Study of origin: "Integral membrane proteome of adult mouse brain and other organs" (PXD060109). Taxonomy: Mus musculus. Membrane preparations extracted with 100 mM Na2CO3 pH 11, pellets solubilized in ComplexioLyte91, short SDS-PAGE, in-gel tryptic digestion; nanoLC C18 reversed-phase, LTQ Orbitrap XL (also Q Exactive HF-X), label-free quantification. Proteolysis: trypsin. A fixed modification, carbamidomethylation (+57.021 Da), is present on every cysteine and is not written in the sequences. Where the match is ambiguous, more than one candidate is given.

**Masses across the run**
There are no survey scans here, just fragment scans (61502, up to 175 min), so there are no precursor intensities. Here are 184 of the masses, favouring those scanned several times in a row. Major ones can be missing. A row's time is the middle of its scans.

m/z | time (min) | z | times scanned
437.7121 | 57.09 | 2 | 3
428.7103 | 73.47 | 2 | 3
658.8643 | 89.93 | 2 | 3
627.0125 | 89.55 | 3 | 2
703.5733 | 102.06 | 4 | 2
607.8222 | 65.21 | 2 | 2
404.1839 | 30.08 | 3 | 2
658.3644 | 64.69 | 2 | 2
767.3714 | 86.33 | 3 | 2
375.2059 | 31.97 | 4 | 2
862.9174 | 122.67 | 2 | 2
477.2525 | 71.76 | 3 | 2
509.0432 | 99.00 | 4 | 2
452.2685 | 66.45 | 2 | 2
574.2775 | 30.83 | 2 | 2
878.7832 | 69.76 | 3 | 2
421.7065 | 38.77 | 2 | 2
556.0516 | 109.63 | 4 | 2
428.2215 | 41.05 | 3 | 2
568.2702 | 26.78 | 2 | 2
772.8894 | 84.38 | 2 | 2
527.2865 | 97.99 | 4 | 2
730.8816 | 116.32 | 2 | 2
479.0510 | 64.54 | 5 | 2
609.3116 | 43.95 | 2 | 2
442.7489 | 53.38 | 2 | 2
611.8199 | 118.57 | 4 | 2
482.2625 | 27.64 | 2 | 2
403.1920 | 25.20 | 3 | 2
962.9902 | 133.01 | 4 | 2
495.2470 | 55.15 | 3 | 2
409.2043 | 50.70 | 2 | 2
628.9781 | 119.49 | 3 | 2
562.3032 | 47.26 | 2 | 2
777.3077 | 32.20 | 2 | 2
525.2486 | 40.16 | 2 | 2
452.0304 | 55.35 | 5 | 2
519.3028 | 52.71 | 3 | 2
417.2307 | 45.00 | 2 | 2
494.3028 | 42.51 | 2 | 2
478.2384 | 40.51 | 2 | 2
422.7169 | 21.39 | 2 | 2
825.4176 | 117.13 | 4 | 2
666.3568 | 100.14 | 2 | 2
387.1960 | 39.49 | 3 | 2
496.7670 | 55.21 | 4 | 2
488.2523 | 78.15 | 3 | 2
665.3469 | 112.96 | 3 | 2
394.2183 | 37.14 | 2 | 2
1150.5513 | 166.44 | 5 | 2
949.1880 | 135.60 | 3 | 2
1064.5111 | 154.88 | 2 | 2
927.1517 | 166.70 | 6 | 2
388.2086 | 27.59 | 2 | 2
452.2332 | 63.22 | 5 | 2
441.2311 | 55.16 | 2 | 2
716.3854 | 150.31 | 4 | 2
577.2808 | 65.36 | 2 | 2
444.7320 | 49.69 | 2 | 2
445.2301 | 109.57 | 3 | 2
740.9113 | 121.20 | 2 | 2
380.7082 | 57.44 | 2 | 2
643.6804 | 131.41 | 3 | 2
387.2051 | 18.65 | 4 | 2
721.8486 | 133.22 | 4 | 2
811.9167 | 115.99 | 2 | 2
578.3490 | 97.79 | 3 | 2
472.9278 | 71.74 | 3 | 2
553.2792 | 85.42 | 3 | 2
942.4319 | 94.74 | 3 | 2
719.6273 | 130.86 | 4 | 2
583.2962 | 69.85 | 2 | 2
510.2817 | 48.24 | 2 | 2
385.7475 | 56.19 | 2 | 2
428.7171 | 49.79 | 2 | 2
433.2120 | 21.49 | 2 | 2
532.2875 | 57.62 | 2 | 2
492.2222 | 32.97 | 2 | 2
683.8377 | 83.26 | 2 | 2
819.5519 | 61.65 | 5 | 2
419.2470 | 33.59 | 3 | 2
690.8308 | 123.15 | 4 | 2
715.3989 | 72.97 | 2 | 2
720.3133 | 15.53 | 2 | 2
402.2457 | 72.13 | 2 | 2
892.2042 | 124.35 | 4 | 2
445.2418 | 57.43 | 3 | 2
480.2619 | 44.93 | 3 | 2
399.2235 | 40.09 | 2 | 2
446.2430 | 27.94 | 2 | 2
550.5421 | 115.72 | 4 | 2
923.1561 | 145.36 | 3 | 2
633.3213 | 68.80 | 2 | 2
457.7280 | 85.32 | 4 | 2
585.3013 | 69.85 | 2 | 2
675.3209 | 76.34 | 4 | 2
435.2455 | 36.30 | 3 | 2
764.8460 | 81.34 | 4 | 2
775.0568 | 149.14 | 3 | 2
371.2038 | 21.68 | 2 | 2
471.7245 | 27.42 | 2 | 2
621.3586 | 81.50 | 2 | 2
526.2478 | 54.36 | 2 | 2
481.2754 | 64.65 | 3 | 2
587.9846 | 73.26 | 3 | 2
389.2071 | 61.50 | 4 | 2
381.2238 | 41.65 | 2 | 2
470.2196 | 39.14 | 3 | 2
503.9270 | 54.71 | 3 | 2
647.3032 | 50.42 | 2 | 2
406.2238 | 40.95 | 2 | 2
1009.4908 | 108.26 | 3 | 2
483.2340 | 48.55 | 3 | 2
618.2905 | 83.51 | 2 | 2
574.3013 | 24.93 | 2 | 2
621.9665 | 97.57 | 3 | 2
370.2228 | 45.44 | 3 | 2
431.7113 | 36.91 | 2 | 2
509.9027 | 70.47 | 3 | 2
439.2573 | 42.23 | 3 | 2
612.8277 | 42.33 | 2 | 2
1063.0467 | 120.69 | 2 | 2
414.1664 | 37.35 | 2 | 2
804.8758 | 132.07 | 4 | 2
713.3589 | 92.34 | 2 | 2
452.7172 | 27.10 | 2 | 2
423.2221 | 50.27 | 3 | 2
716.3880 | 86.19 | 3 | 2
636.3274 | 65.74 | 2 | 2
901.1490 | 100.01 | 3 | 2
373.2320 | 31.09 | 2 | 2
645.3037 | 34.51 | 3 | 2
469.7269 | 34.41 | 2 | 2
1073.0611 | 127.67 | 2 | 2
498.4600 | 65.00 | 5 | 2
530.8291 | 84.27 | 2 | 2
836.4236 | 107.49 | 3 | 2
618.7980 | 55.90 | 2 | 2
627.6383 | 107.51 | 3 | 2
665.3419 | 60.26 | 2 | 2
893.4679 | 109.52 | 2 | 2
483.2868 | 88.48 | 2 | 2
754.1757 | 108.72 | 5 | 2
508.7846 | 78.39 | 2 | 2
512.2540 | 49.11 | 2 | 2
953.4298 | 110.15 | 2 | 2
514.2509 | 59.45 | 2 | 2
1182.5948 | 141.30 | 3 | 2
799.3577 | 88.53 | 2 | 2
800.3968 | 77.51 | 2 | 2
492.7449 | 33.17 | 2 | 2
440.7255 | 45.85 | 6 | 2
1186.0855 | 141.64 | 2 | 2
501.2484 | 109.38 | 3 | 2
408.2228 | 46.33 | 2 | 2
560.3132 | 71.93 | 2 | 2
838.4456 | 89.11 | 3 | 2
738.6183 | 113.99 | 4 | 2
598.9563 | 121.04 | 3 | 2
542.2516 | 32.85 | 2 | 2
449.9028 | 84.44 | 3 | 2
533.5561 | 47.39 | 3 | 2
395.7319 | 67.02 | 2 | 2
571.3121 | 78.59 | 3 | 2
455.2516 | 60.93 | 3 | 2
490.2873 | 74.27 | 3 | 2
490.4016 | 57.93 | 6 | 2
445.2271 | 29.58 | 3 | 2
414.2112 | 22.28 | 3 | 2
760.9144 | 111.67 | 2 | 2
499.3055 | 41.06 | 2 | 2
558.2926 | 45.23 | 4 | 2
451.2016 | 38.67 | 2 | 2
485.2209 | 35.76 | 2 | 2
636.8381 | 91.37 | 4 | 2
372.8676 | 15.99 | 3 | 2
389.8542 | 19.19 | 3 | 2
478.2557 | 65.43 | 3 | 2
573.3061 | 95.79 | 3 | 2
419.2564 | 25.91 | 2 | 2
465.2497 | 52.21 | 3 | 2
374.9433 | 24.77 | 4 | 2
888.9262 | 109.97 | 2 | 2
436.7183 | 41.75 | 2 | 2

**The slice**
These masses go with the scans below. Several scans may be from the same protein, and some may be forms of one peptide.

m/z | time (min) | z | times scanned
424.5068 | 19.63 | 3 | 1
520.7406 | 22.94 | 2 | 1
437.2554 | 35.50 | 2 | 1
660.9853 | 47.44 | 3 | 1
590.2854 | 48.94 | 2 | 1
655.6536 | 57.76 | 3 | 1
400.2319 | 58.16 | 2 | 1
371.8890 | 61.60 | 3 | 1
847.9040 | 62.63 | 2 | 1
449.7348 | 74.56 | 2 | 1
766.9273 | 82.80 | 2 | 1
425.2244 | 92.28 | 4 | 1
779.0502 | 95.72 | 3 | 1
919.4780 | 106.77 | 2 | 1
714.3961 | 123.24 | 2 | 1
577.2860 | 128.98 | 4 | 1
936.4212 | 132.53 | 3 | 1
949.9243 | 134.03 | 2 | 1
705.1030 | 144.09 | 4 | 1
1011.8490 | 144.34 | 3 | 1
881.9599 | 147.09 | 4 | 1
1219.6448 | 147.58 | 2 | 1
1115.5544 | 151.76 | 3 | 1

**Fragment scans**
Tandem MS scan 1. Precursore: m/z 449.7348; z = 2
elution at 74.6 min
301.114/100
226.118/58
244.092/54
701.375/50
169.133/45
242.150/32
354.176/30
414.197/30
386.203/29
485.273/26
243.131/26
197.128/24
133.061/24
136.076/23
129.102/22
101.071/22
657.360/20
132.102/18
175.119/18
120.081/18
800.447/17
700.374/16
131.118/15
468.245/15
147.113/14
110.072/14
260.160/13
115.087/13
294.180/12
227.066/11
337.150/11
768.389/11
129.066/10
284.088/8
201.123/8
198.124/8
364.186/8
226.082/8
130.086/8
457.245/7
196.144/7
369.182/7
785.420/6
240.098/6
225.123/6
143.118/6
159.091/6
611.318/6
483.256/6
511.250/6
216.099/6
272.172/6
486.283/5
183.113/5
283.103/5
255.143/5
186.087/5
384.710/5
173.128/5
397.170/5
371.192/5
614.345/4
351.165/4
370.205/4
Annotation:
132.10: y1 +L
260.16: y2 +Q
485.27: y4 +PQ
244.09: b2 +DQ
301.11: b3 +G
414.20: b4 +I
511.25: b5 +P
242.15: y2-H2O
243.13: y2-NH3
370.21: y3-H2O
371.19: y3-NH3
468.25: y4-NH3
226.08: b2-H2O
227.07: b2-NH3
283.10: b3-H2O
284.09: b3-NH3
397.17: b4-NH3
216.10: a2
386.20: a4
483.26: a5
354.18: int(PQQ)
101.07: immonium Q
Rank 1: DQGIPQQL
Est. probability: 99%

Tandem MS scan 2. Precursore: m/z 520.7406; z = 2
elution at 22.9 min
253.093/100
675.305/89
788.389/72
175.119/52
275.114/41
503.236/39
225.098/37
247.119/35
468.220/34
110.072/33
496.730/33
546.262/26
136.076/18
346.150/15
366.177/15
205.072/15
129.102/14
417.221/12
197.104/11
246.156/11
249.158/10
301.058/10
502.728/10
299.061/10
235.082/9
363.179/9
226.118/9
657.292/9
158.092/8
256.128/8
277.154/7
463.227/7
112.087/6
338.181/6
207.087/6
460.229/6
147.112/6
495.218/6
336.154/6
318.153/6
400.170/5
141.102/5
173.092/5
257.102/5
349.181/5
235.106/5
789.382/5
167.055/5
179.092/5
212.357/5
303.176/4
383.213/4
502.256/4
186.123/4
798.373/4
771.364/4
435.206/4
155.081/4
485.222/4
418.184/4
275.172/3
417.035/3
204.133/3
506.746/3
Annotation:
175.12: y1 +R
303.18: y2 +Q
417.22: y3 +N
546.26: y4 +E
675.31: y5 +E
788.39: y6 +I
463.23: y7(2+) +H
253.09: b2 +[Formyl]-SH
366.18: b3 +I
495.22: b4 +E
158.09: y1-NH3
657.29: y5-H2O
771.36: y6-NH3
235.08: b2-H2O
225.10: a2
338.18: a3
110.07: immonium H
112.09: immonium R-NH3
Rank 1: [Formyl]-SHIEENQR
Est. probability: 65%
Lower-ranked matches: S[Formyl]HIEENQR (prob. 20%)
The doubt is over which residue is modified.

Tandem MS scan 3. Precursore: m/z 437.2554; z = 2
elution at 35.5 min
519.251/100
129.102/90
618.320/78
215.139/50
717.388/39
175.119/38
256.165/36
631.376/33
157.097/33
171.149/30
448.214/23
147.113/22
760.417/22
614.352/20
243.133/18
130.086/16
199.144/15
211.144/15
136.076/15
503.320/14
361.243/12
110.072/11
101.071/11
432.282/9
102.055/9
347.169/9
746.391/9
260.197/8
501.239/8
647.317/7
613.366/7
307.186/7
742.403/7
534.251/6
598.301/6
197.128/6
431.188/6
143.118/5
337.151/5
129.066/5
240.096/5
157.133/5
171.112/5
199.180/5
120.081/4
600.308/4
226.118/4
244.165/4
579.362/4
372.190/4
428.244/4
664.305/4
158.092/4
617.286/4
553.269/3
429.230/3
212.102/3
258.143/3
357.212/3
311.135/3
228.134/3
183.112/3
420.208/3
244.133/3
Annotation:
147.11: y1 +K
260.20: y2 +L
361.24: y3 +T
432.28: y4 +A
503.32: y5 +A
631.38: y6 +Q
760.42: y7 +E
243.13: b2 +LE
129.10: y1-H2O
130.09: y1-NH3
613.37: y6-H2O
614.35: y6-NH3
307.19: y6-H2O(2+)
742.40: y7-H2O
215.14: a2
428.24: p-H2O(2+)
357.21: int(AATL)
101.07: immonium Q
102.06: immonium E
Rank 1: LEQAATLK
Est. probability: 99%
Likely co-fragmented peptide: GVVVATGDR (2+), giving b2 157.10, y1 175.12, b3 256.17, y3 347.17, y4 448.21, y5 519.25, y6 618.32, y7 717.39

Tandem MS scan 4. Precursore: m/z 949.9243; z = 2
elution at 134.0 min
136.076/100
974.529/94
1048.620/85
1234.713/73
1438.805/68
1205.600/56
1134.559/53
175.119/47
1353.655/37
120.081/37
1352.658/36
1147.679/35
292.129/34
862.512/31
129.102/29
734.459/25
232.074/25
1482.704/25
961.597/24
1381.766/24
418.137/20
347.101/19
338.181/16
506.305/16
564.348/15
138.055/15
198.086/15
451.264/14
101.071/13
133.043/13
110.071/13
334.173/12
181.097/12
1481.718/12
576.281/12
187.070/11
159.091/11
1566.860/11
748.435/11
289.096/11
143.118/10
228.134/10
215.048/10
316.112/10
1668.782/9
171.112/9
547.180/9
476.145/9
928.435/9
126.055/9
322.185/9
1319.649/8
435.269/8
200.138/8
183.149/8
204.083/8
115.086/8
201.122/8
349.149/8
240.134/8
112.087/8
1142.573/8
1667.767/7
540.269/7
Annotation:
175.12: y1 +R
322.19: y2 +F
435.27: y3 +L
506.31: y4 +A
748.44: y6 +LE
974.53: y8 +PE
1134.56: y9 +C
1205.60: y10 +A
1352.66: y11 +F
1481.72: y12 +E
1667.77: y14 +GE
232.07: b2 +AC
289.10: b3 +G
418.14: b4 +E
547.18: b5 +E
204.08: a2
316.11: int(GEE)
347.10: int(CGE)
476.15: int(CGEE)
112.09: immonium R-NH3
120.08: immonium F
133.04: immonium C(cam)
1353.66: y11 iso1
1668.78: y14 iso1
Rank 1: ACGEEFACPELEALFR
Est. probability: 99%
Likely co-fragmented peptide: GLYQGFSVSVQGIIIYR (2+), giving b2 171.11, b3 334.17, y2 338.18, y3 451.26, y4 564.35, y6 734.46, y7 862.51, y10 1147.68, y11 1234.71, y13 1438.81, y14 1566.86

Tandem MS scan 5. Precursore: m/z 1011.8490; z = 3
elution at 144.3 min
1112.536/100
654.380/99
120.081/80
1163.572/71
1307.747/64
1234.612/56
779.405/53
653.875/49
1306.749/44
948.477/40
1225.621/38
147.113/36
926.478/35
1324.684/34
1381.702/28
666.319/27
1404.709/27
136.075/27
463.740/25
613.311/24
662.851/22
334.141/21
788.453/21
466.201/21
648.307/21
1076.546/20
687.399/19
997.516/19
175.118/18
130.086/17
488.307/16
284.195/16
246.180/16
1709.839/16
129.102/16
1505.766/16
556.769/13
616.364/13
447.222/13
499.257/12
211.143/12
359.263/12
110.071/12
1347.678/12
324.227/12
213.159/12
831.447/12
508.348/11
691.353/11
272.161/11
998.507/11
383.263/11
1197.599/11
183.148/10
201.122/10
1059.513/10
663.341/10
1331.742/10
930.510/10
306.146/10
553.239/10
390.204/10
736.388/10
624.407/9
Annotation:
147.11: y1 +K
246.18: y2 +V
359.26: y3 +L
488.31: y4 +E
616.36: y5 +Q
687.40: y6 +A
788.45: y7 +T
948.48: y8 +C
1076.55: y9 +Q
1163.57: y10 +S
1234.61: y11 +A
1347.68: y12 +L
1404.71: y13 +G
1505.77: y14 +T
1709.84: y16 +GF
466.20: b4
553.24: b5 +S
666.32: b6 +I
779.41: b7 +L
390.20: b7(2+)
926.48: b8 +F
463.74: b8(2+)
997.52: b9 +A
499.26: b9(2+)
1112.54: b10 +D
556.77: b10(2+)
1225.62: b11 +I
613.31: b11(2+)
1324.68: b12 +V
662.85: b12(2+)
1381.70: b13 +G
691.35: b13(2+)
129.10: y1-H2O
130.09: y1-NH3
1059.51: y9-NH3
648.31: b6-H2O
201.12: int(SI)
272.16: int(TGL)
306.15: int(GFT)
334.14: int(FAD)
447.22: int(LFAD)
110.07: immonium H
120.08: immonium F
Rank 1: HDNVSILFADIVGFTGLASQCTAQELVK
Est. probability: 99%
Likely co-fragmented peptide: IVAVIGAVVDVQFDEGLPPILNALEVQGR (3+), giving y1 175.12, b2 213.16, b3 284.20, b4 383.26, b7 624.41, y12 1306.75

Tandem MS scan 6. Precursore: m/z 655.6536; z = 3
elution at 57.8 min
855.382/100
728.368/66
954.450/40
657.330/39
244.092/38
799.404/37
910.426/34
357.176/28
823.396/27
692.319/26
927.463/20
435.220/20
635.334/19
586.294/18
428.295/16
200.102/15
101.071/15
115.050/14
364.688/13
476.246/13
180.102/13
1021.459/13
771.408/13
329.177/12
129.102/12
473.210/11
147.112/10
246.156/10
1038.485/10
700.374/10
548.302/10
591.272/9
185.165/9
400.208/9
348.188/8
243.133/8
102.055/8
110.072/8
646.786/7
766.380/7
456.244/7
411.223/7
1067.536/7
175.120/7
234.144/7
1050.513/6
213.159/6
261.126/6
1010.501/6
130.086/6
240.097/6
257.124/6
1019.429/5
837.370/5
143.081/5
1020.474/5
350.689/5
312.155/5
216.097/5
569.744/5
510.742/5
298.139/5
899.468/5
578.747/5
Annotation:
147.11: y1 +K
234.14: y2 +S
348.19: y3 +N
435.22: y4 +S
548.30: y5 +L
635.33: y6 +S
766.38: y7 +M
823.40: y8 +G
910.43: y9 +S
1038.49: y10 +Q
473.21: b4
586.29: b5 +I
657.33: b6 +A
728.37: b7 +A
364.69: b7(2+)
799.40: b8 +A
400.21: b8(2+)
927.46: b9 +Q
129.10: y1-H2O
130.09: y1-NH3
1020.47: y10-H2O
1021.46: y10-NH3
510.74: y10-H2O(2+)
700.37: a7
771.41: a8
899.47: a9
143.08: int(AA)
200.10: int(AQ)
216.10: int(QS)
257.12: int(QQ)
101.07: immonium Q
Rank 1: NRSDIAAAQQSGMSLSNSK
Est. probability: 99%

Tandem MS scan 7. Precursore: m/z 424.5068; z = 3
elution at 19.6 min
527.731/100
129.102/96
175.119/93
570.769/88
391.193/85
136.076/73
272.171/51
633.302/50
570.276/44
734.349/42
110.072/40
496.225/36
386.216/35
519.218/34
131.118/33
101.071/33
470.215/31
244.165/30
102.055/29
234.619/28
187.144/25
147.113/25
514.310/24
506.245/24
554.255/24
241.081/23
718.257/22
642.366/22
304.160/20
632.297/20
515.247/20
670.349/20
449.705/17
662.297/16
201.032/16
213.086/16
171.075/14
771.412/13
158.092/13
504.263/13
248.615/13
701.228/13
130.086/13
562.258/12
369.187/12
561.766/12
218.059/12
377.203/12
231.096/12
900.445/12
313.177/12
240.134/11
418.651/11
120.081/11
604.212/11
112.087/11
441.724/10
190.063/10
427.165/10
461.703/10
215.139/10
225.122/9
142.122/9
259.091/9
Annotation:
175.12: y1 +R
304.16: y2 +E
391.19: y3 +S
554.26: y4 +Y
470.22: y7(2+) +RDN
527.73: y8(2+) +D
218.06: b2 +GC
604.21: b5 +DRD
718.26: b6 +N
158.09: y1-NH3
461.70: y7-NH3(2+)
519.22: y8-NH3(2+)
701.23: b6-NH3
190.06: a2
102.06: immonium E
112.09: immonium R-NH3
136.08: immonium Y
Rank 1: GCDRDNYSER
Est. probability: 99%
Likely co-fragmented peptide: LQEEEQKNPR (3+), giving y2 272.17, y3 386.22, y4 514.31, y5 642.37, y6 771.41, y7 900.45

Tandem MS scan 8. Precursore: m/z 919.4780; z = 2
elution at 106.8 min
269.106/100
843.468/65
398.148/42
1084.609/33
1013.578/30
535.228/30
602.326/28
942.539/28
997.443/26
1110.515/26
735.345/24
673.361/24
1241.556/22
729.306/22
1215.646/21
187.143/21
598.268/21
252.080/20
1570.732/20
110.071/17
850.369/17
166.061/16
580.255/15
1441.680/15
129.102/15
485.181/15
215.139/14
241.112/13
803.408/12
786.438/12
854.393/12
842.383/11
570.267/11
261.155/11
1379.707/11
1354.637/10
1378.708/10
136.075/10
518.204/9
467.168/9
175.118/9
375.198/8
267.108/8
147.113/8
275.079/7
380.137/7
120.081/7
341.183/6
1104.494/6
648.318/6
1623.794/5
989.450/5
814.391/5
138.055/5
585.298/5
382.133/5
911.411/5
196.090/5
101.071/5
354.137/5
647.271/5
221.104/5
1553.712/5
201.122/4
Annotation:
175.12: y1 +R
602.33: y6
673.36: y7 +A
786.44: y8 +L
843.47: y9 +G
942.54: y10 +V
1013.58: y11 +A
1084.61: y12 +A
1215.65: y13 +M
1378.71: y14 +Y
1623.79: y17 +GST
215.14: b2 +TI
585.30: y6-NH3
803.41: y17-H2O(2+)
341.18: b4-H2O
187.14: a2
136.08: immonium Y
1379.71: y14 iso1
Rank 1: TIGSTYMAAVGLAPTAGTR
Est. probability: 99%

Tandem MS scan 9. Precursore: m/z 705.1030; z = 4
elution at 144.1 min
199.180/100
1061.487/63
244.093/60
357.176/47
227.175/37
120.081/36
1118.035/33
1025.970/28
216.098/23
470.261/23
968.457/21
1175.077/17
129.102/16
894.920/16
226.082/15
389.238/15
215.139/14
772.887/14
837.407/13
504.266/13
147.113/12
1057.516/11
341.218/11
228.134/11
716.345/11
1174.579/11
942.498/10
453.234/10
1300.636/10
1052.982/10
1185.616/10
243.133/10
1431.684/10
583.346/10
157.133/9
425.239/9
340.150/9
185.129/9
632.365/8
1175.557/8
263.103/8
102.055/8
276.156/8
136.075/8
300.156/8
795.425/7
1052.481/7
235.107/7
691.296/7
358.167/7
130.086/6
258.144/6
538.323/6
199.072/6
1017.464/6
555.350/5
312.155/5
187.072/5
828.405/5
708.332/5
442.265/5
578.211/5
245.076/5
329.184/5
Annotation:
147.11: y1 +K
276.16: y2 +E
389.24: y3 +L
504.27: y4 +D
632.37: y5 +K
795.43: y6 +Y
942.50: y7 +F
1057.52: y8 +D
1185.62: y9 +K
1300.64: y10 +D
1431.68: y11 +M
716.35: y11(2+)
772.89: y12(2+) +L
837.41: y13(2+) +E
894.92: y14(2+) +D
968.46: y15(2+) +F
1025.97: y16(2+) +D
1061.49: y17(2+) +A
1118.04: y18(2+) +I
1174.58: y19(2+) +I
227.18: b2 +LL
341.22: b3 +N
470.26: b4 +E
583.35: b5 +I
129.10: y1-H2O
130.09: y1-NH3
258.14: y2-H2O
828.41: y13-H2O(2+)
1017.46: y16-NH3(2+)
1052.48: y17-H2O(2+)
1052.98: y17-NH3(2+)
453.23: b4-NH3
199.18: a2
442.27: a4
555.35: a5
157.13: int(IA-CO)
185.13: int(IA)
187.07: int(AD)
215.14: int(EI-CO)
216.10: int(NE-CO)
226.08: int(NE-H2O)
228.13: int(LN)
235.11: int(DF-CO)
243.13: int(EI)
244.09: int(NE)
245.08: int(DE)
263.10: int(DF)
300.16: int(IAD)
357.18: int(LNE)
102.06: immonium E
120.08: immonium F
136.08: immonium Y
1175.08: y19(2+) iso1
Rank 1: LLNEIIADFDELMDKDFYKDLEK
Est. probability: 99%

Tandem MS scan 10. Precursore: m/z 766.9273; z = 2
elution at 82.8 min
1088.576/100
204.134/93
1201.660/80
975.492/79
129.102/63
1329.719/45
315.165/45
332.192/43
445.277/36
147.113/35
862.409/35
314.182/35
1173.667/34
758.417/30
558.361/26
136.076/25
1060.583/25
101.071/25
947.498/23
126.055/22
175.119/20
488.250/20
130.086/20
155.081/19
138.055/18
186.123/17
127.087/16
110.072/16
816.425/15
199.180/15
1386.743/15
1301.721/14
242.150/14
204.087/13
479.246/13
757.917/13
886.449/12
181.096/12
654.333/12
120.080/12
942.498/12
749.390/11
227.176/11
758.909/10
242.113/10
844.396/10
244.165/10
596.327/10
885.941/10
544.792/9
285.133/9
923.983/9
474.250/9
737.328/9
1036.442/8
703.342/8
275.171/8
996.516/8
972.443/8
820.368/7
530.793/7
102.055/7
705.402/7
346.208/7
Annotation: none made
Rank 1: not identified

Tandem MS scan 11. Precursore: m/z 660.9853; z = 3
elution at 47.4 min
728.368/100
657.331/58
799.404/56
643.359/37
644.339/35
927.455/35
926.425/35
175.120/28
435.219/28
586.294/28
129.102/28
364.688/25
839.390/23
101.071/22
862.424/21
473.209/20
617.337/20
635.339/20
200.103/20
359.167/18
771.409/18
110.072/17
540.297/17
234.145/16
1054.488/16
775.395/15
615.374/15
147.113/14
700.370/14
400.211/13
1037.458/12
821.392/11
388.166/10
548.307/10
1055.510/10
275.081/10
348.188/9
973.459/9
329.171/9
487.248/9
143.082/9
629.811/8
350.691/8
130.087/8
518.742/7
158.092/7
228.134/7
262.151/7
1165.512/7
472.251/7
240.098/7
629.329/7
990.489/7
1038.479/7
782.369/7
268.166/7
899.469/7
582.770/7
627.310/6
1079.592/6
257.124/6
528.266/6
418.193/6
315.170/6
Relative to scan 6, the neutral mass is about 16.00 Da heavier. Recurring here: scan 6's b8(2+), b9, y1, y2, y3, y4, y5 and y6. Shifted by that mass: scan 6's y7 to 782.37, y8 to 839.39, y9 to 926.43, y10 to 1054.49.
Annotation:
147.11: y1 +K
234.15: y2 +S
348.19: y3 +N
435.22: y4 +S
548.31: y5 +L
635.34: y6 +S
782.37: y7 +M[Oxidation]
839.39: y8 +G
926.43: y9 +S
1054.49: y10 +Q
473.21: b4
586.29: b5 +I
657.33: b6 +A
329.17: b6(2+)
728.37: b7 +A
364.69: b7(2+)
799.40: b8 +A
400.21: b8(2+)
927.46: b9 +Q
1055.51: b10 +Q
528.27: b10(2+)
129.10: y1-H2O
130.09: y1-NH3
418.19: y4-NH3
775.40: y8-CH4SO
821.39: y8-H2O
862.42: y9-CH4SO
990.49: y10-CH4SO
1037.46: y10-NH3
518.74: y10-H2O(2+)
1165.51: y11-NH3
582.77: y11-H2O(2+)
700.37: a7
771.41: a8
899.47: a9
143.08: int(AA)
200.10: int(AQ)
257.12: int(QQ)
359.17: int(RSD)
472.25: int(RSDI)
101.07: immonium Q
Rank 1: NRSDIAAAQQSGM[Oxidation]SLSNSK
Est. probability: 99%

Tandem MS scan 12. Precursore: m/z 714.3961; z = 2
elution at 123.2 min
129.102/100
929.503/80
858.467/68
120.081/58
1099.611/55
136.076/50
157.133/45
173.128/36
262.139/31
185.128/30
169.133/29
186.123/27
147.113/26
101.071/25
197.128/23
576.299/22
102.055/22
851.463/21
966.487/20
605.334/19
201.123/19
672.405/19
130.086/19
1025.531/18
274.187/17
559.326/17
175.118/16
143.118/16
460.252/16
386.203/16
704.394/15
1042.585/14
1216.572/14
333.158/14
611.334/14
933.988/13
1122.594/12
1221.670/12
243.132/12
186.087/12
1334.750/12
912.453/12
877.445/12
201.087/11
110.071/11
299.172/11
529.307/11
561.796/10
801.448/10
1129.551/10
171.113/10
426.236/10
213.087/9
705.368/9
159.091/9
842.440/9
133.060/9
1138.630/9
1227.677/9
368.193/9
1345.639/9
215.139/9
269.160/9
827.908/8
Annotation:
175.12: y1 +R
274.19: y2 +V
460.25: y4 +GE
559.33: y5 +V
672.41: y6 +I
801.45: y7 +E
858.47: y8 +G
929.50: y9 +A
1042.59: y10 +L
1099.61: y11 +G
1227.68: y12 +Q
201.12: b2 +SL
386.20: b4 +QG
605.33: y12-H2O(2+)
368.19: b4-H2O
851.46: b9-H2O
173.13: a2
299.17: int(LQG)
101.07: immonium Q
102.06: immonium E
Rank 1: SLQGLAGEIVGEVR
Est. probability: 99%
Likely co-fragmented peptide: IAEM[Oxidation]GKPVLGENNRLEVIIEESYDFKNTVDK (5+), giving y1 147.11, b2 185.13, y2 262.14, y5 576.30, y6 704.39, b8 842.44, y8 966.49, y9 1129.55

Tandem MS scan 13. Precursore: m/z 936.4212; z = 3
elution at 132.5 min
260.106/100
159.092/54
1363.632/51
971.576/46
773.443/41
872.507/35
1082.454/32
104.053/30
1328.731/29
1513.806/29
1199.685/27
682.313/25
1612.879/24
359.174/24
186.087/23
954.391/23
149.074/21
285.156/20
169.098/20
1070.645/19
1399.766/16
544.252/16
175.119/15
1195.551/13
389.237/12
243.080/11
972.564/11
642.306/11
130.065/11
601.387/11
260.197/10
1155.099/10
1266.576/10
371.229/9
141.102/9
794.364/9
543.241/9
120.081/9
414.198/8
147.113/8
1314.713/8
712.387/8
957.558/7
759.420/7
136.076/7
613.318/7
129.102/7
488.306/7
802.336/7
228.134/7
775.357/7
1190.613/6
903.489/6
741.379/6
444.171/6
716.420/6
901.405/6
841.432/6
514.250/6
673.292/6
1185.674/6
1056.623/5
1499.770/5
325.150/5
Annotation:
175.12: y1 +R
794.36: y6
954.39: y7 +C
1082.45: y8 +Q
1266.58: y10 +AI
1363.63: y11 +P
682.31: y11(2+)
775.36: y12(2+) +W
186.09: b2 +AN
285.16: b3 +V
414.20: b4 +E
159.09: immonium W
Rank 1: ANVEPLNCSSWWPAIQCCSCLVR
Est. probability: 99%
Likely co-fragmented peptide: MQVNAEEVVVGDLVEIK (2+), giving y1 147.11, b2 260.11, y2 260.20, b3 359.17, y3 389.24, y4 488.31, b5 544.25, b6 673.29, y6 716.42, y7 773.44, b7 802.34, y8 872.51, b8 901.41, y9 971.58, y10 1070.65, y11 1199.69, y12 1328.73, y13 1399.77, y14 1513.81, y15 1612.88

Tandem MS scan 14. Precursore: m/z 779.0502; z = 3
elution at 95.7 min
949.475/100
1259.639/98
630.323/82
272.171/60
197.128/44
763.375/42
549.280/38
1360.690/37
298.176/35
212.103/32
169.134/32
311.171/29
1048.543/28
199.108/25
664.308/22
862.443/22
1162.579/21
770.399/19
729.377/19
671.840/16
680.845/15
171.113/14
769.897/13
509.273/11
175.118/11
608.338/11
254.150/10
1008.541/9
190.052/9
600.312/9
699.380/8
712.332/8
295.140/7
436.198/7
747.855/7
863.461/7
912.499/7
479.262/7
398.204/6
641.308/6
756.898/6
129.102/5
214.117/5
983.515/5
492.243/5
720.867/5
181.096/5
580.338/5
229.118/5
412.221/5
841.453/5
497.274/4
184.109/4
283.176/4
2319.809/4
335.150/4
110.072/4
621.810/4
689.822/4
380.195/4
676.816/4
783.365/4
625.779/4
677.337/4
Annotation:
175.12: y1 +R
272.17: y2 +P
600.31: y6
699.38: y7 +V
841.45: y9 +AA
912.50: y10 +A
983.52: y11 +A
190.05: b1 +[Acetyl]-M[Oxidation]
676.82: b12(2+)
712.33: b13(2+) +A
747.86: b14(2+) +A
783.37: b15(2+) +A
412.22: y9-H2O(2+)
110.07: immonium H
Rank 1: [Acetyl]-M[Oxidation]EPLHKDAETAAAAAAVAAADPR
Est. probability: 90%

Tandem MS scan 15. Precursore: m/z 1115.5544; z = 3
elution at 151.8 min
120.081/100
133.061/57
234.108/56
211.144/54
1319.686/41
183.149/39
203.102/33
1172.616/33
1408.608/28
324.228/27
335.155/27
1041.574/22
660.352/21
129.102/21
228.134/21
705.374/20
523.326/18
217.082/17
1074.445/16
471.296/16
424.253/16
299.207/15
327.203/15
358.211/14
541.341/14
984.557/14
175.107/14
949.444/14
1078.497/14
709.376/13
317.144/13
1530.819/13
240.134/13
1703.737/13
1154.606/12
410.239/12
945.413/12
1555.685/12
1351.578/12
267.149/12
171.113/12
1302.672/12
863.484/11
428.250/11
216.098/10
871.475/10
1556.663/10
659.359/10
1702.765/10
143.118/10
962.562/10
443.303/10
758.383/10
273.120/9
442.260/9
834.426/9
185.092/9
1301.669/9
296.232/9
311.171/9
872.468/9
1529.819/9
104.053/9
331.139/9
Annotation:
133.06: y1 +N
234.11: y2 +T
335.16: y3 +T
705.37: y6 +KLE
834.43: y7 +E
949.44: y8 +D
1078.50: y9 +E
1351.58: y12 +GSE
1408.61: y13 +G
1555.69: y14 +F
171.11: b2 +AV
228.13: b3 +G
327.20: b4 +V
428.25: b5 +T
541.34: b6 +I
758.38: b8 +GC
871.48: b9 +I
984.56: b10 +L
1041.57: b11 +G
1172.62: b12 +M
1319.69: b13 +F
1529.82: b15 +PL
216.10: y2-H2O
217.08: y2-NH3
317.14: y3-H2O
410.24: b5-H2O
523.33: b6-H2O
1154.61: b12-H2O
1301.67: b13-H2O
143.12: a2
299.21: a4
175.11: int(TT-CO)
183.15: int(PL-CO)
185.09: int(TT-H2O)
203.10: int(TT)
211.14: int(PL)
324.23: int(PLI)
358.21: int(FPL)
471.30: int(FPLI)
104.05: immonium M
120.08: immonium F
1302.67: b13-H2O iso1
1530.82: b15 iso1
Rank 1: AVGVTIGCILGMFPLIFFGGSEEDEKLETTN
Est. probability: 99%

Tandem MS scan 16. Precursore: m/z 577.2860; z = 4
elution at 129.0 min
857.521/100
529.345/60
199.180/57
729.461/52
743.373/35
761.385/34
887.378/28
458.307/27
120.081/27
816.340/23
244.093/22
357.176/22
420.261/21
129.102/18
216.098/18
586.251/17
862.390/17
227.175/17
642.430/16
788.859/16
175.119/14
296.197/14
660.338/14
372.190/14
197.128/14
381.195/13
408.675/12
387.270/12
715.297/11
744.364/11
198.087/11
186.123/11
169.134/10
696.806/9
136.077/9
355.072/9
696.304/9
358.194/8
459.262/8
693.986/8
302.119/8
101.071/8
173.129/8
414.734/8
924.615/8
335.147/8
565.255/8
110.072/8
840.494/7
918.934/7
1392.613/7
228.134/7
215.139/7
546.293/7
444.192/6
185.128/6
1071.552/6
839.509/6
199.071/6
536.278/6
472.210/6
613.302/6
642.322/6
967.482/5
Annotation:
175.12: y1 +R
335.15: y2 +C
472.21: y3 +H
586.25: y4 +N
715.30: y5 +E
816.34: y6 +T
408.68: y6(2+)
887.38: y7 +A
444.19: y7(2+)
565.26: y9(2+) +EL
696.30: y11(2+) +FD
788.86: y13(2+) +GK
862.39: y14(2+) +F
918.93: y15(2+) +L
693.99: y17(3+) +NE
227.18: b2 +LL
199.18: a2
357.18: int(LNE)
110.07: immonium H
120.08: immonium F
696.81: y11(2+) iso1
Rank 1: LLNELFGKFDELATENHCR
Est. probability: 99%

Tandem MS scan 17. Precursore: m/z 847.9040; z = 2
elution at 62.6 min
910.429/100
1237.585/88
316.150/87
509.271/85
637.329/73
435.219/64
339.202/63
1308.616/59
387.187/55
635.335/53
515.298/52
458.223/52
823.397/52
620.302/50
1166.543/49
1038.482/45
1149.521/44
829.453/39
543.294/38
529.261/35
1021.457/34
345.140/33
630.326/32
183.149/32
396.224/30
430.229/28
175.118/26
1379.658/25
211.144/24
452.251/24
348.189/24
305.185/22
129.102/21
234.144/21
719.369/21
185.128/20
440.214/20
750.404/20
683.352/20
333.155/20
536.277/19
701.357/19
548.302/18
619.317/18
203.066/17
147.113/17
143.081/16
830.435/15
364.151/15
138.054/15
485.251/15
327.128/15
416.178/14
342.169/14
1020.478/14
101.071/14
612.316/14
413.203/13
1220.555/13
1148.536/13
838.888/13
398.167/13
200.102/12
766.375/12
Relative to scan 6, this peptide measures about 270.15 Da lighter. Shared peaks include that scan's y3, y4, y5, y6, y7, y8, y9 and y10. Moved by the same mass: that scan's b4 to 203.07 (b2 here), b5 to 316.15 (b3 here), b6 to 387.19 (b4 here), b7 to 458.22 (b5 here), b8 to 529.26 (b6 here).
Annotation:
147.11: y1 +K
234.14: y2 +S
348.19: y3 +N
435.22: y4 +S
548.30: y5 +L
635.34: y6 +S
766.38: y7 +M
823.40: y8 +G
910.43: y9 +S
1038.48: y10 +Q
1166.54: y11 +Q
1237.59: y12 +A
1308.62: y13 +A
1379.66: y14 +A
203.07: b2 +SD
316.15: b3 +I
387.19: b4 +A
458.22: b5 +A
529.26: b6 +A
129.10: y1-H2O
1020.48: y10-H2O
1021.46: y10-NH3
1148.54: y11-H2O
1149.52: y11-NH3
1220.56: y12-NH3
440.21: b5-H2O
430.23: a5
143.08: int(AA)
185.13: int(IA)
200.10: int(AQ)
101.07: immonium Q
Rank 1: SDIAAAQQSGMSLSNSK
Est. probability: 99%

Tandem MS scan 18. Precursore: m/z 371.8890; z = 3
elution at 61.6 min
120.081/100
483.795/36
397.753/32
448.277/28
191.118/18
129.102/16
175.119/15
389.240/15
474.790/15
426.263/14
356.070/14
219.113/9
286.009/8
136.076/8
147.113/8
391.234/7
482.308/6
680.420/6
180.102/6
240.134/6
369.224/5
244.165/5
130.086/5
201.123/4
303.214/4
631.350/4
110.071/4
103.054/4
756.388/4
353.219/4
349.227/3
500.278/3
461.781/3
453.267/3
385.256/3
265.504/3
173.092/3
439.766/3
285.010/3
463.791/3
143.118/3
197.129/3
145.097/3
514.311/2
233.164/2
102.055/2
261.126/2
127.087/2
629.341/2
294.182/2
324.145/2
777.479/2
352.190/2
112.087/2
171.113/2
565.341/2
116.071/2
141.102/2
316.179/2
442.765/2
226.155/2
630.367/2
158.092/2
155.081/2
Annotation:
175.12: y1 +R
385.26: y3 +PL
349.23: y6(2+) +GVR
397.75: y7(2+) +P
265.50: y7(3+)
448.28: y8(2+) +T
483.80: y9(2+) +A
219.11: b2 +FA
158.09: y1-NH3
680.42: y6-NH3
777.48: y7-NH3
389.24: y7-NH3(2+)
439.77: y8-NH3(2+)
474.79: y9-H2O(2+)
191.12: a2
127.09: int(PG-CO)
145.10: int(AT-CO)
155.08: int(PG)
173.09: int(AT)
112.09: immonium R-NH3
120.08: immonium F
Rank 1: FATPGVRPLR
Est. probability: 99%

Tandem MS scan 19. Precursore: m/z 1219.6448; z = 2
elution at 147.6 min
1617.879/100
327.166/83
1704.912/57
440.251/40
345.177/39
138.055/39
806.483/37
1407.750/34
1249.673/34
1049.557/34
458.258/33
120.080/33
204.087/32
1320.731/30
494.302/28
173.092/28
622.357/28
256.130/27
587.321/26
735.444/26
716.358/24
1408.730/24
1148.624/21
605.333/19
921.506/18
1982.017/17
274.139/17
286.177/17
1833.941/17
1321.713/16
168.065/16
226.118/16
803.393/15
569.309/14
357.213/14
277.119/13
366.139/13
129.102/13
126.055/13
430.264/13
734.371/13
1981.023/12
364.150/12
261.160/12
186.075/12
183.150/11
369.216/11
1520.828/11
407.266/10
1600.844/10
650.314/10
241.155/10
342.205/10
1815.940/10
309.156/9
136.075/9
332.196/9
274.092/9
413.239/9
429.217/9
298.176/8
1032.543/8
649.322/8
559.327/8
Annotation:
407.27: y3 +FLK
494.30: y4 +S
622.36: y5 +Q
735.44: y6 +L
806.48: y7 +A
921.51: y8 +D
1049.56: y9 +Q
1148.62: y10 +V
1249.67: y11 +T
1320.73: y12 +A
1407.75: y13 +S
1520.83: y14 +L
1617.88: y15 +P
1704.91: y16 +S
1833.94: y17 +E
1981.02: y18 +F
173.09: b2 +TA
274.14: b3 +T
345.18: b4 +A
458.26: b5 +L
605.33: b6 +F
734.37: b7 +E
129.10: y1-H2O
1032.54: y9-NH3
1600.84: y15-NH3
1815.94: y17-H2O
256.13: b3-H2O
327.17: b4-H2O
440.25: b5-H2O
587.32: b6-H2O
716.36: b7-H2O
803.39: b8-H2O
430.26: a5
261.16: int(LF)
277.12: int(FE)
286.18: int(TAL)
298.18: int(SPL)
332.20: int(ALF)
357.21: int(ATAL)
364.15: int(FES)
120.08: immonium F
1982.02: y18 iso1
Rank 1: TATALFESPLSATVQDALQSFLK
Est. probability: 99%

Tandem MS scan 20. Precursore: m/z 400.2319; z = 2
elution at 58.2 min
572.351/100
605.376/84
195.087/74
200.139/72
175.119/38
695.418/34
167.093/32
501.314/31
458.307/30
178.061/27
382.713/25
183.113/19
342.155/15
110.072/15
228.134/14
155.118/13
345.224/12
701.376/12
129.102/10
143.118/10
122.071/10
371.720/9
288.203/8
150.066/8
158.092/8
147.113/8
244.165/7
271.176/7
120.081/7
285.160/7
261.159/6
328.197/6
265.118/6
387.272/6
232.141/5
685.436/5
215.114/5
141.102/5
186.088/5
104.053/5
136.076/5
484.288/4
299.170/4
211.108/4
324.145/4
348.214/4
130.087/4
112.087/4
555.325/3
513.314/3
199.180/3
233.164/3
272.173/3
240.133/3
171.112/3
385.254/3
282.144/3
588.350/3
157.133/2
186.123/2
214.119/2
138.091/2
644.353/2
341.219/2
Annotation:
175.12: y1 +R
232.14: y2 +G
345.22: y3 +L
458.31: y4 +L
605.38: y5 +F
371.72: y6(2+) +H
195.09: b2 +GH
342.16: b3 +F
158.09: y1-NH3
215.11: y2-NH3
328.20: y3-NH3
588.35: y5-NH3
324.15: b3-H2O
167.09: a2
110.07: immonium H
112.09: immonium R-NH3
120.08: immonium F
Rank 1: GHFLLGR
Est. probability: 99%
Likely co-fragmented peptide: VGMQIPR (2+), giving y2 272.17, y3 385.25, y4 513.31, y5 644.35, y6 701.38

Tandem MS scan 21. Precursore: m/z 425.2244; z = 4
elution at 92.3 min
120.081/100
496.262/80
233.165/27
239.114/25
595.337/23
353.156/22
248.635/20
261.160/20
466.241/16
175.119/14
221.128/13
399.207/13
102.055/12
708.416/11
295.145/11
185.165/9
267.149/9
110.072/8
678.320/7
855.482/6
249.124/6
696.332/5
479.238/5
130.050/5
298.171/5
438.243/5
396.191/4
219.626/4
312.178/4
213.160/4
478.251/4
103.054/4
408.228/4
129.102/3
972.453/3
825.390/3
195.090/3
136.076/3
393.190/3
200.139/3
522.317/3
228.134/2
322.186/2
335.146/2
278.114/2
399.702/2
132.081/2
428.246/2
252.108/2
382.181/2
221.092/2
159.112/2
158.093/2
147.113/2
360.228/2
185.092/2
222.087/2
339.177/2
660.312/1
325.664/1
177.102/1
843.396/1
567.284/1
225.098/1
Annotation:
175.12: y1 +R
312.18: y2 +H
399.21: y3 +S
496.26: y4 +P
248.64: y4(2+)
595.34: y5 +V
298.17: y5(2+)
708.42: y6 +I
855.48: y7 +F
428.25: y7(2+)
239.11: b2 +TH
353.16: b3 +N
466.24: b4 +I
696.33: b6 +ET
843.40: b7 +F
158.09: y1-NH3
382.18: y3-NH3
478.25: y4-H2O
479.24: y4-NH3
335.15: b3-H2O
678.32: b6-H2O
825.39: b7-H2O
972.45: b8-H2O
438.24: a4
185.09: int(PS)
185.17: int(IV-CO)
200.14: int(NI-CO)
213.16: int(IV)
221.13: int(TF-CO)
225.10: int(SH)
228.13: int(NI)
233.17: int(FI-CO)
249.12: int(TF)
252.11: int(HN)
261.16: int(FI)
267.15: int(FF-CO)
295.15: int(FF)
360.23: int(FIV)
396.19: int(TFF)
408.23: int(FFI)
102.06: immonium E
110.07: immonium H
120.08: immonium F
Rank 1: THNIETFFIVPSHR
Est. probability: 99%

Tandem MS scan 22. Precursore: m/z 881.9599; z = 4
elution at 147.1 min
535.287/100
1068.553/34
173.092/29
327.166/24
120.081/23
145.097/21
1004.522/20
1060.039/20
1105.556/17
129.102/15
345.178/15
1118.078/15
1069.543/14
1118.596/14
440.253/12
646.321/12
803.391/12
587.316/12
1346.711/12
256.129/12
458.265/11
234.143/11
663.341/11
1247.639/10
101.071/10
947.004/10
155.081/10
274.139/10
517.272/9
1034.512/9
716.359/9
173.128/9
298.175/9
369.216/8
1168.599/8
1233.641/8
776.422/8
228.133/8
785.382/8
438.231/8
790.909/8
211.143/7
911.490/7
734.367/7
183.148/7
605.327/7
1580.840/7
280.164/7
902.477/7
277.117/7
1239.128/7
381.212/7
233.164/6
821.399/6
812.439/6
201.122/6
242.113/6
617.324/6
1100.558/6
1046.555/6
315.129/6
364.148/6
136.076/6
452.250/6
Compared with scan 19, this peptide measures about 1086.54 Da heavier. Shared peaks include scan 19's b2, b3, b4, b5, b6 and b7. Moved by the same mass: that scan's y4 to 1580.84 (y14 here).
Annotation:
234.14: y2 +SK
381.21: y3 +F
438.23: y4 +G
535.29: y5 +P
663.34: y6 +Q
776.42: y7 +L
1034.51: y9 +EE
1105.56: y10 +A
1233.64: y11 +K
617.32: y11(2+)
1346.71: y12 +L
1580.84: y14 +SF
790.91: y14(2+)
911.49: y16(2+) +LQ
947.00: y17(2+) +A
1004.52: y18(2+) +D
1068.55: y19(2+) +Q
1118.08: y20(2+) +V
1168.60: y21(2+) +T
1247.64: y23(2+) +SA
173.09: b2 +TA
274.14: b3 +T
345.18: b4 +A
458.27: b5 +L
605.33: b6 +F
734.37: b7 +E
821.40: b8 +S
129.10: y1-H2O
517.27: y5-H2O
646.32: y6-NH3
902.48: y16-H2O(2+)
1060.04: y19-NH3(2+)
1239.13: y23-NH3(2+)
155.08: b2-H2O
256.13: b3-H2O
327.17: b4-H2O
440.25: b5-H2O
587.32: b6-H2O
716.36: b7-H2O
803.39: b8-H2O
1100.56: b11-H2O
145.10: a2
173.13: int(LS-CO)
183.15: int(PL-CO)
201.12: int(LS)
211.14: int(PL)
228.13: int(VQ)
277.12: int(FE)
280.16: int(SPL-H2O)
298.18: int(SPL)
315.13: int(QDA)
364.15: int(FES)
101.07: immonium Q
120.08: immonium F
Rank 1: TATALFESPLSATVQDALQSFLKAEELQPGFSK
Est. probability: 99%

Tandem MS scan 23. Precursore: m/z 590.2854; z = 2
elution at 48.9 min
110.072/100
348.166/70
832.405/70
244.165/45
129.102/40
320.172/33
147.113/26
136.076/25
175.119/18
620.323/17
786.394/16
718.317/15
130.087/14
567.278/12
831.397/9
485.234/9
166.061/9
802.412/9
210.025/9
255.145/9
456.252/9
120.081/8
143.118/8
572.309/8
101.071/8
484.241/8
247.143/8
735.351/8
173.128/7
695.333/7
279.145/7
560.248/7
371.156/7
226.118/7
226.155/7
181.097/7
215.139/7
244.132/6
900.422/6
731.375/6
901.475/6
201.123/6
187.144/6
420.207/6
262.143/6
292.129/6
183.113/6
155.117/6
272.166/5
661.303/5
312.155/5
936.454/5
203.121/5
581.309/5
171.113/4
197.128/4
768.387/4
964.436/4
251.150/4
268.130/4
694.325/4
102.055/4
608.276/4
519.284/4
Annotation:
147.11: y1 +K
262.14: y2 +D
519.28: y4 +KE
620.32: y5 +T
171.11: b2 +IG
272.17: b3 +T
560.25: b5 +CQ
661.30: b6 +T
129.10: y1-H2O
130.09: y1-NH3
244.13: y2-H2O
731.38: y6-NH3
900.42: b8-H2O
143.12: a2
244.17: a3
101.07: immonium Q
102.06: immonium E
Rank 1: IGTCQTKEDK
Est. probability: 98%

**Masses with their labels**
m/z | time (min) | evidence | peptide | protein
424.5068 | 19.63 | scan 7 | GCDRDNYSER | Clstn3
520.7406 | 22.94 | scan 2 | [Formyl]-SHIEENQR (site uncertain) | Rmdn3
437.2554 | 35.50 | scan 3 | LEQAATLK | Adcy1
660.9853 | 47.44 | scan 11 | NRSDIAAAQQSGM[Oxidation]SLSNSK | Septin8
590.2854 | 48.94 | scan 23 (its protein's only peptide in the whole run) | IGTCQTKEDK | Itpr2 (rests on one peptide)
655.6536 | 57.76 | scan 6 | NRSDIAAAQQSGMSLSNSK | Septin8
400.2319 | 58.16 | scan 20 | GHFLLGR | Rmdn3
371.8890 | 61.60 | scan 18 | FATPGVRPLR | Clstn3
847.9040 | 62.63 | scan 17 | SDIAAAQQSGMSLSNSK | Septin8
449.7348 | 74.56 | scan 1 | DQGIPQQL | Stum
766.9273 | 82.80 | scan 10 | unknown | -
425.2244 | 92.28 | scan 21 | THNIETFFIVPSHR | Adcy1
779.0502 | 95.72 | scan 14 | [Acetyl]-M[Oxidation]EPLHKDAETAAAAAAVAAADPR | Stum
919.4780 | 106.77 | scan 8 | TIGSTYMAAVGLAPTAGTR | Adcy1
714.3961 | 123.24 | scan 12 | SLQGLAGEIVGEVR | Rmdn3
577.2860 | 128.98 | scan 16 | LLNELFGKFDELATENHCR | Adcy1
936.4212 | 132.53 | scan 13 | ANVEPLNCSSWWPAIQCCSCLVR | Septin8
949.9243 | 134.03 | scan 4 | ACGEEFACPELEALFR | Adcy1
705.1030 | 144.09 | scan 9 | LLNEIIADFDELMDKDFYKDLEK | Adcy1
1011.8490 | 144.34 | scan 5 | HDNVSILFADIVGFTGLASQCTAQELVK | Adcy1
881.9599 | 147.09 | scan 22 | TATALFESPLSATVQDALQSFLKAEELQPGFSK | Rmdn3
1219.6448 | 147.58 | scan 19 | TATALFESPLSATVQDALQSFLK | Rmdn3
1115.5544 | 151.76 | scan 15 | AVGVTIGCILGMFPLIFFGGSEEDEKLETTN | Tmem65

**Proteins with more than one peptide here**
- Scans 1 and 14: 2 peptides of Protein stum homolog (Stum, Q0VBF8). These scans cover residues 1-23 and 134-141 of its 141 residues.
- Scans 2, 12, 19, 20 and 22: 5 peptides of Regulator of microtubule dynamics protein 3 (Rmdn3, Q3UJU9). These scans cover residues 114-135, 366-372 and 387-419 of its 470 residues.
- Scans 3, 4, 5, 8, 9, 16 and 21: 7 peptides of Adenylate cyclase type 1 (Adcy1, O88444). These scans cover residues 34-49, 55-62, 298-344, 467-480, 895-917 and 920-938 of its 1118 residues.
- Scans 6, 11, 13 and 17: 3 peptides of Septin 8 (Septin8, B1AQZ0). These scans cover residues 429-447 and 453-475 of its 484 residues.
- Scans 7 and 18: 2 peptides of Calsyntenin-3 (Clstn3, Q99JH7). These scans cover residues 294-303 and 601-610 of its 956 residues.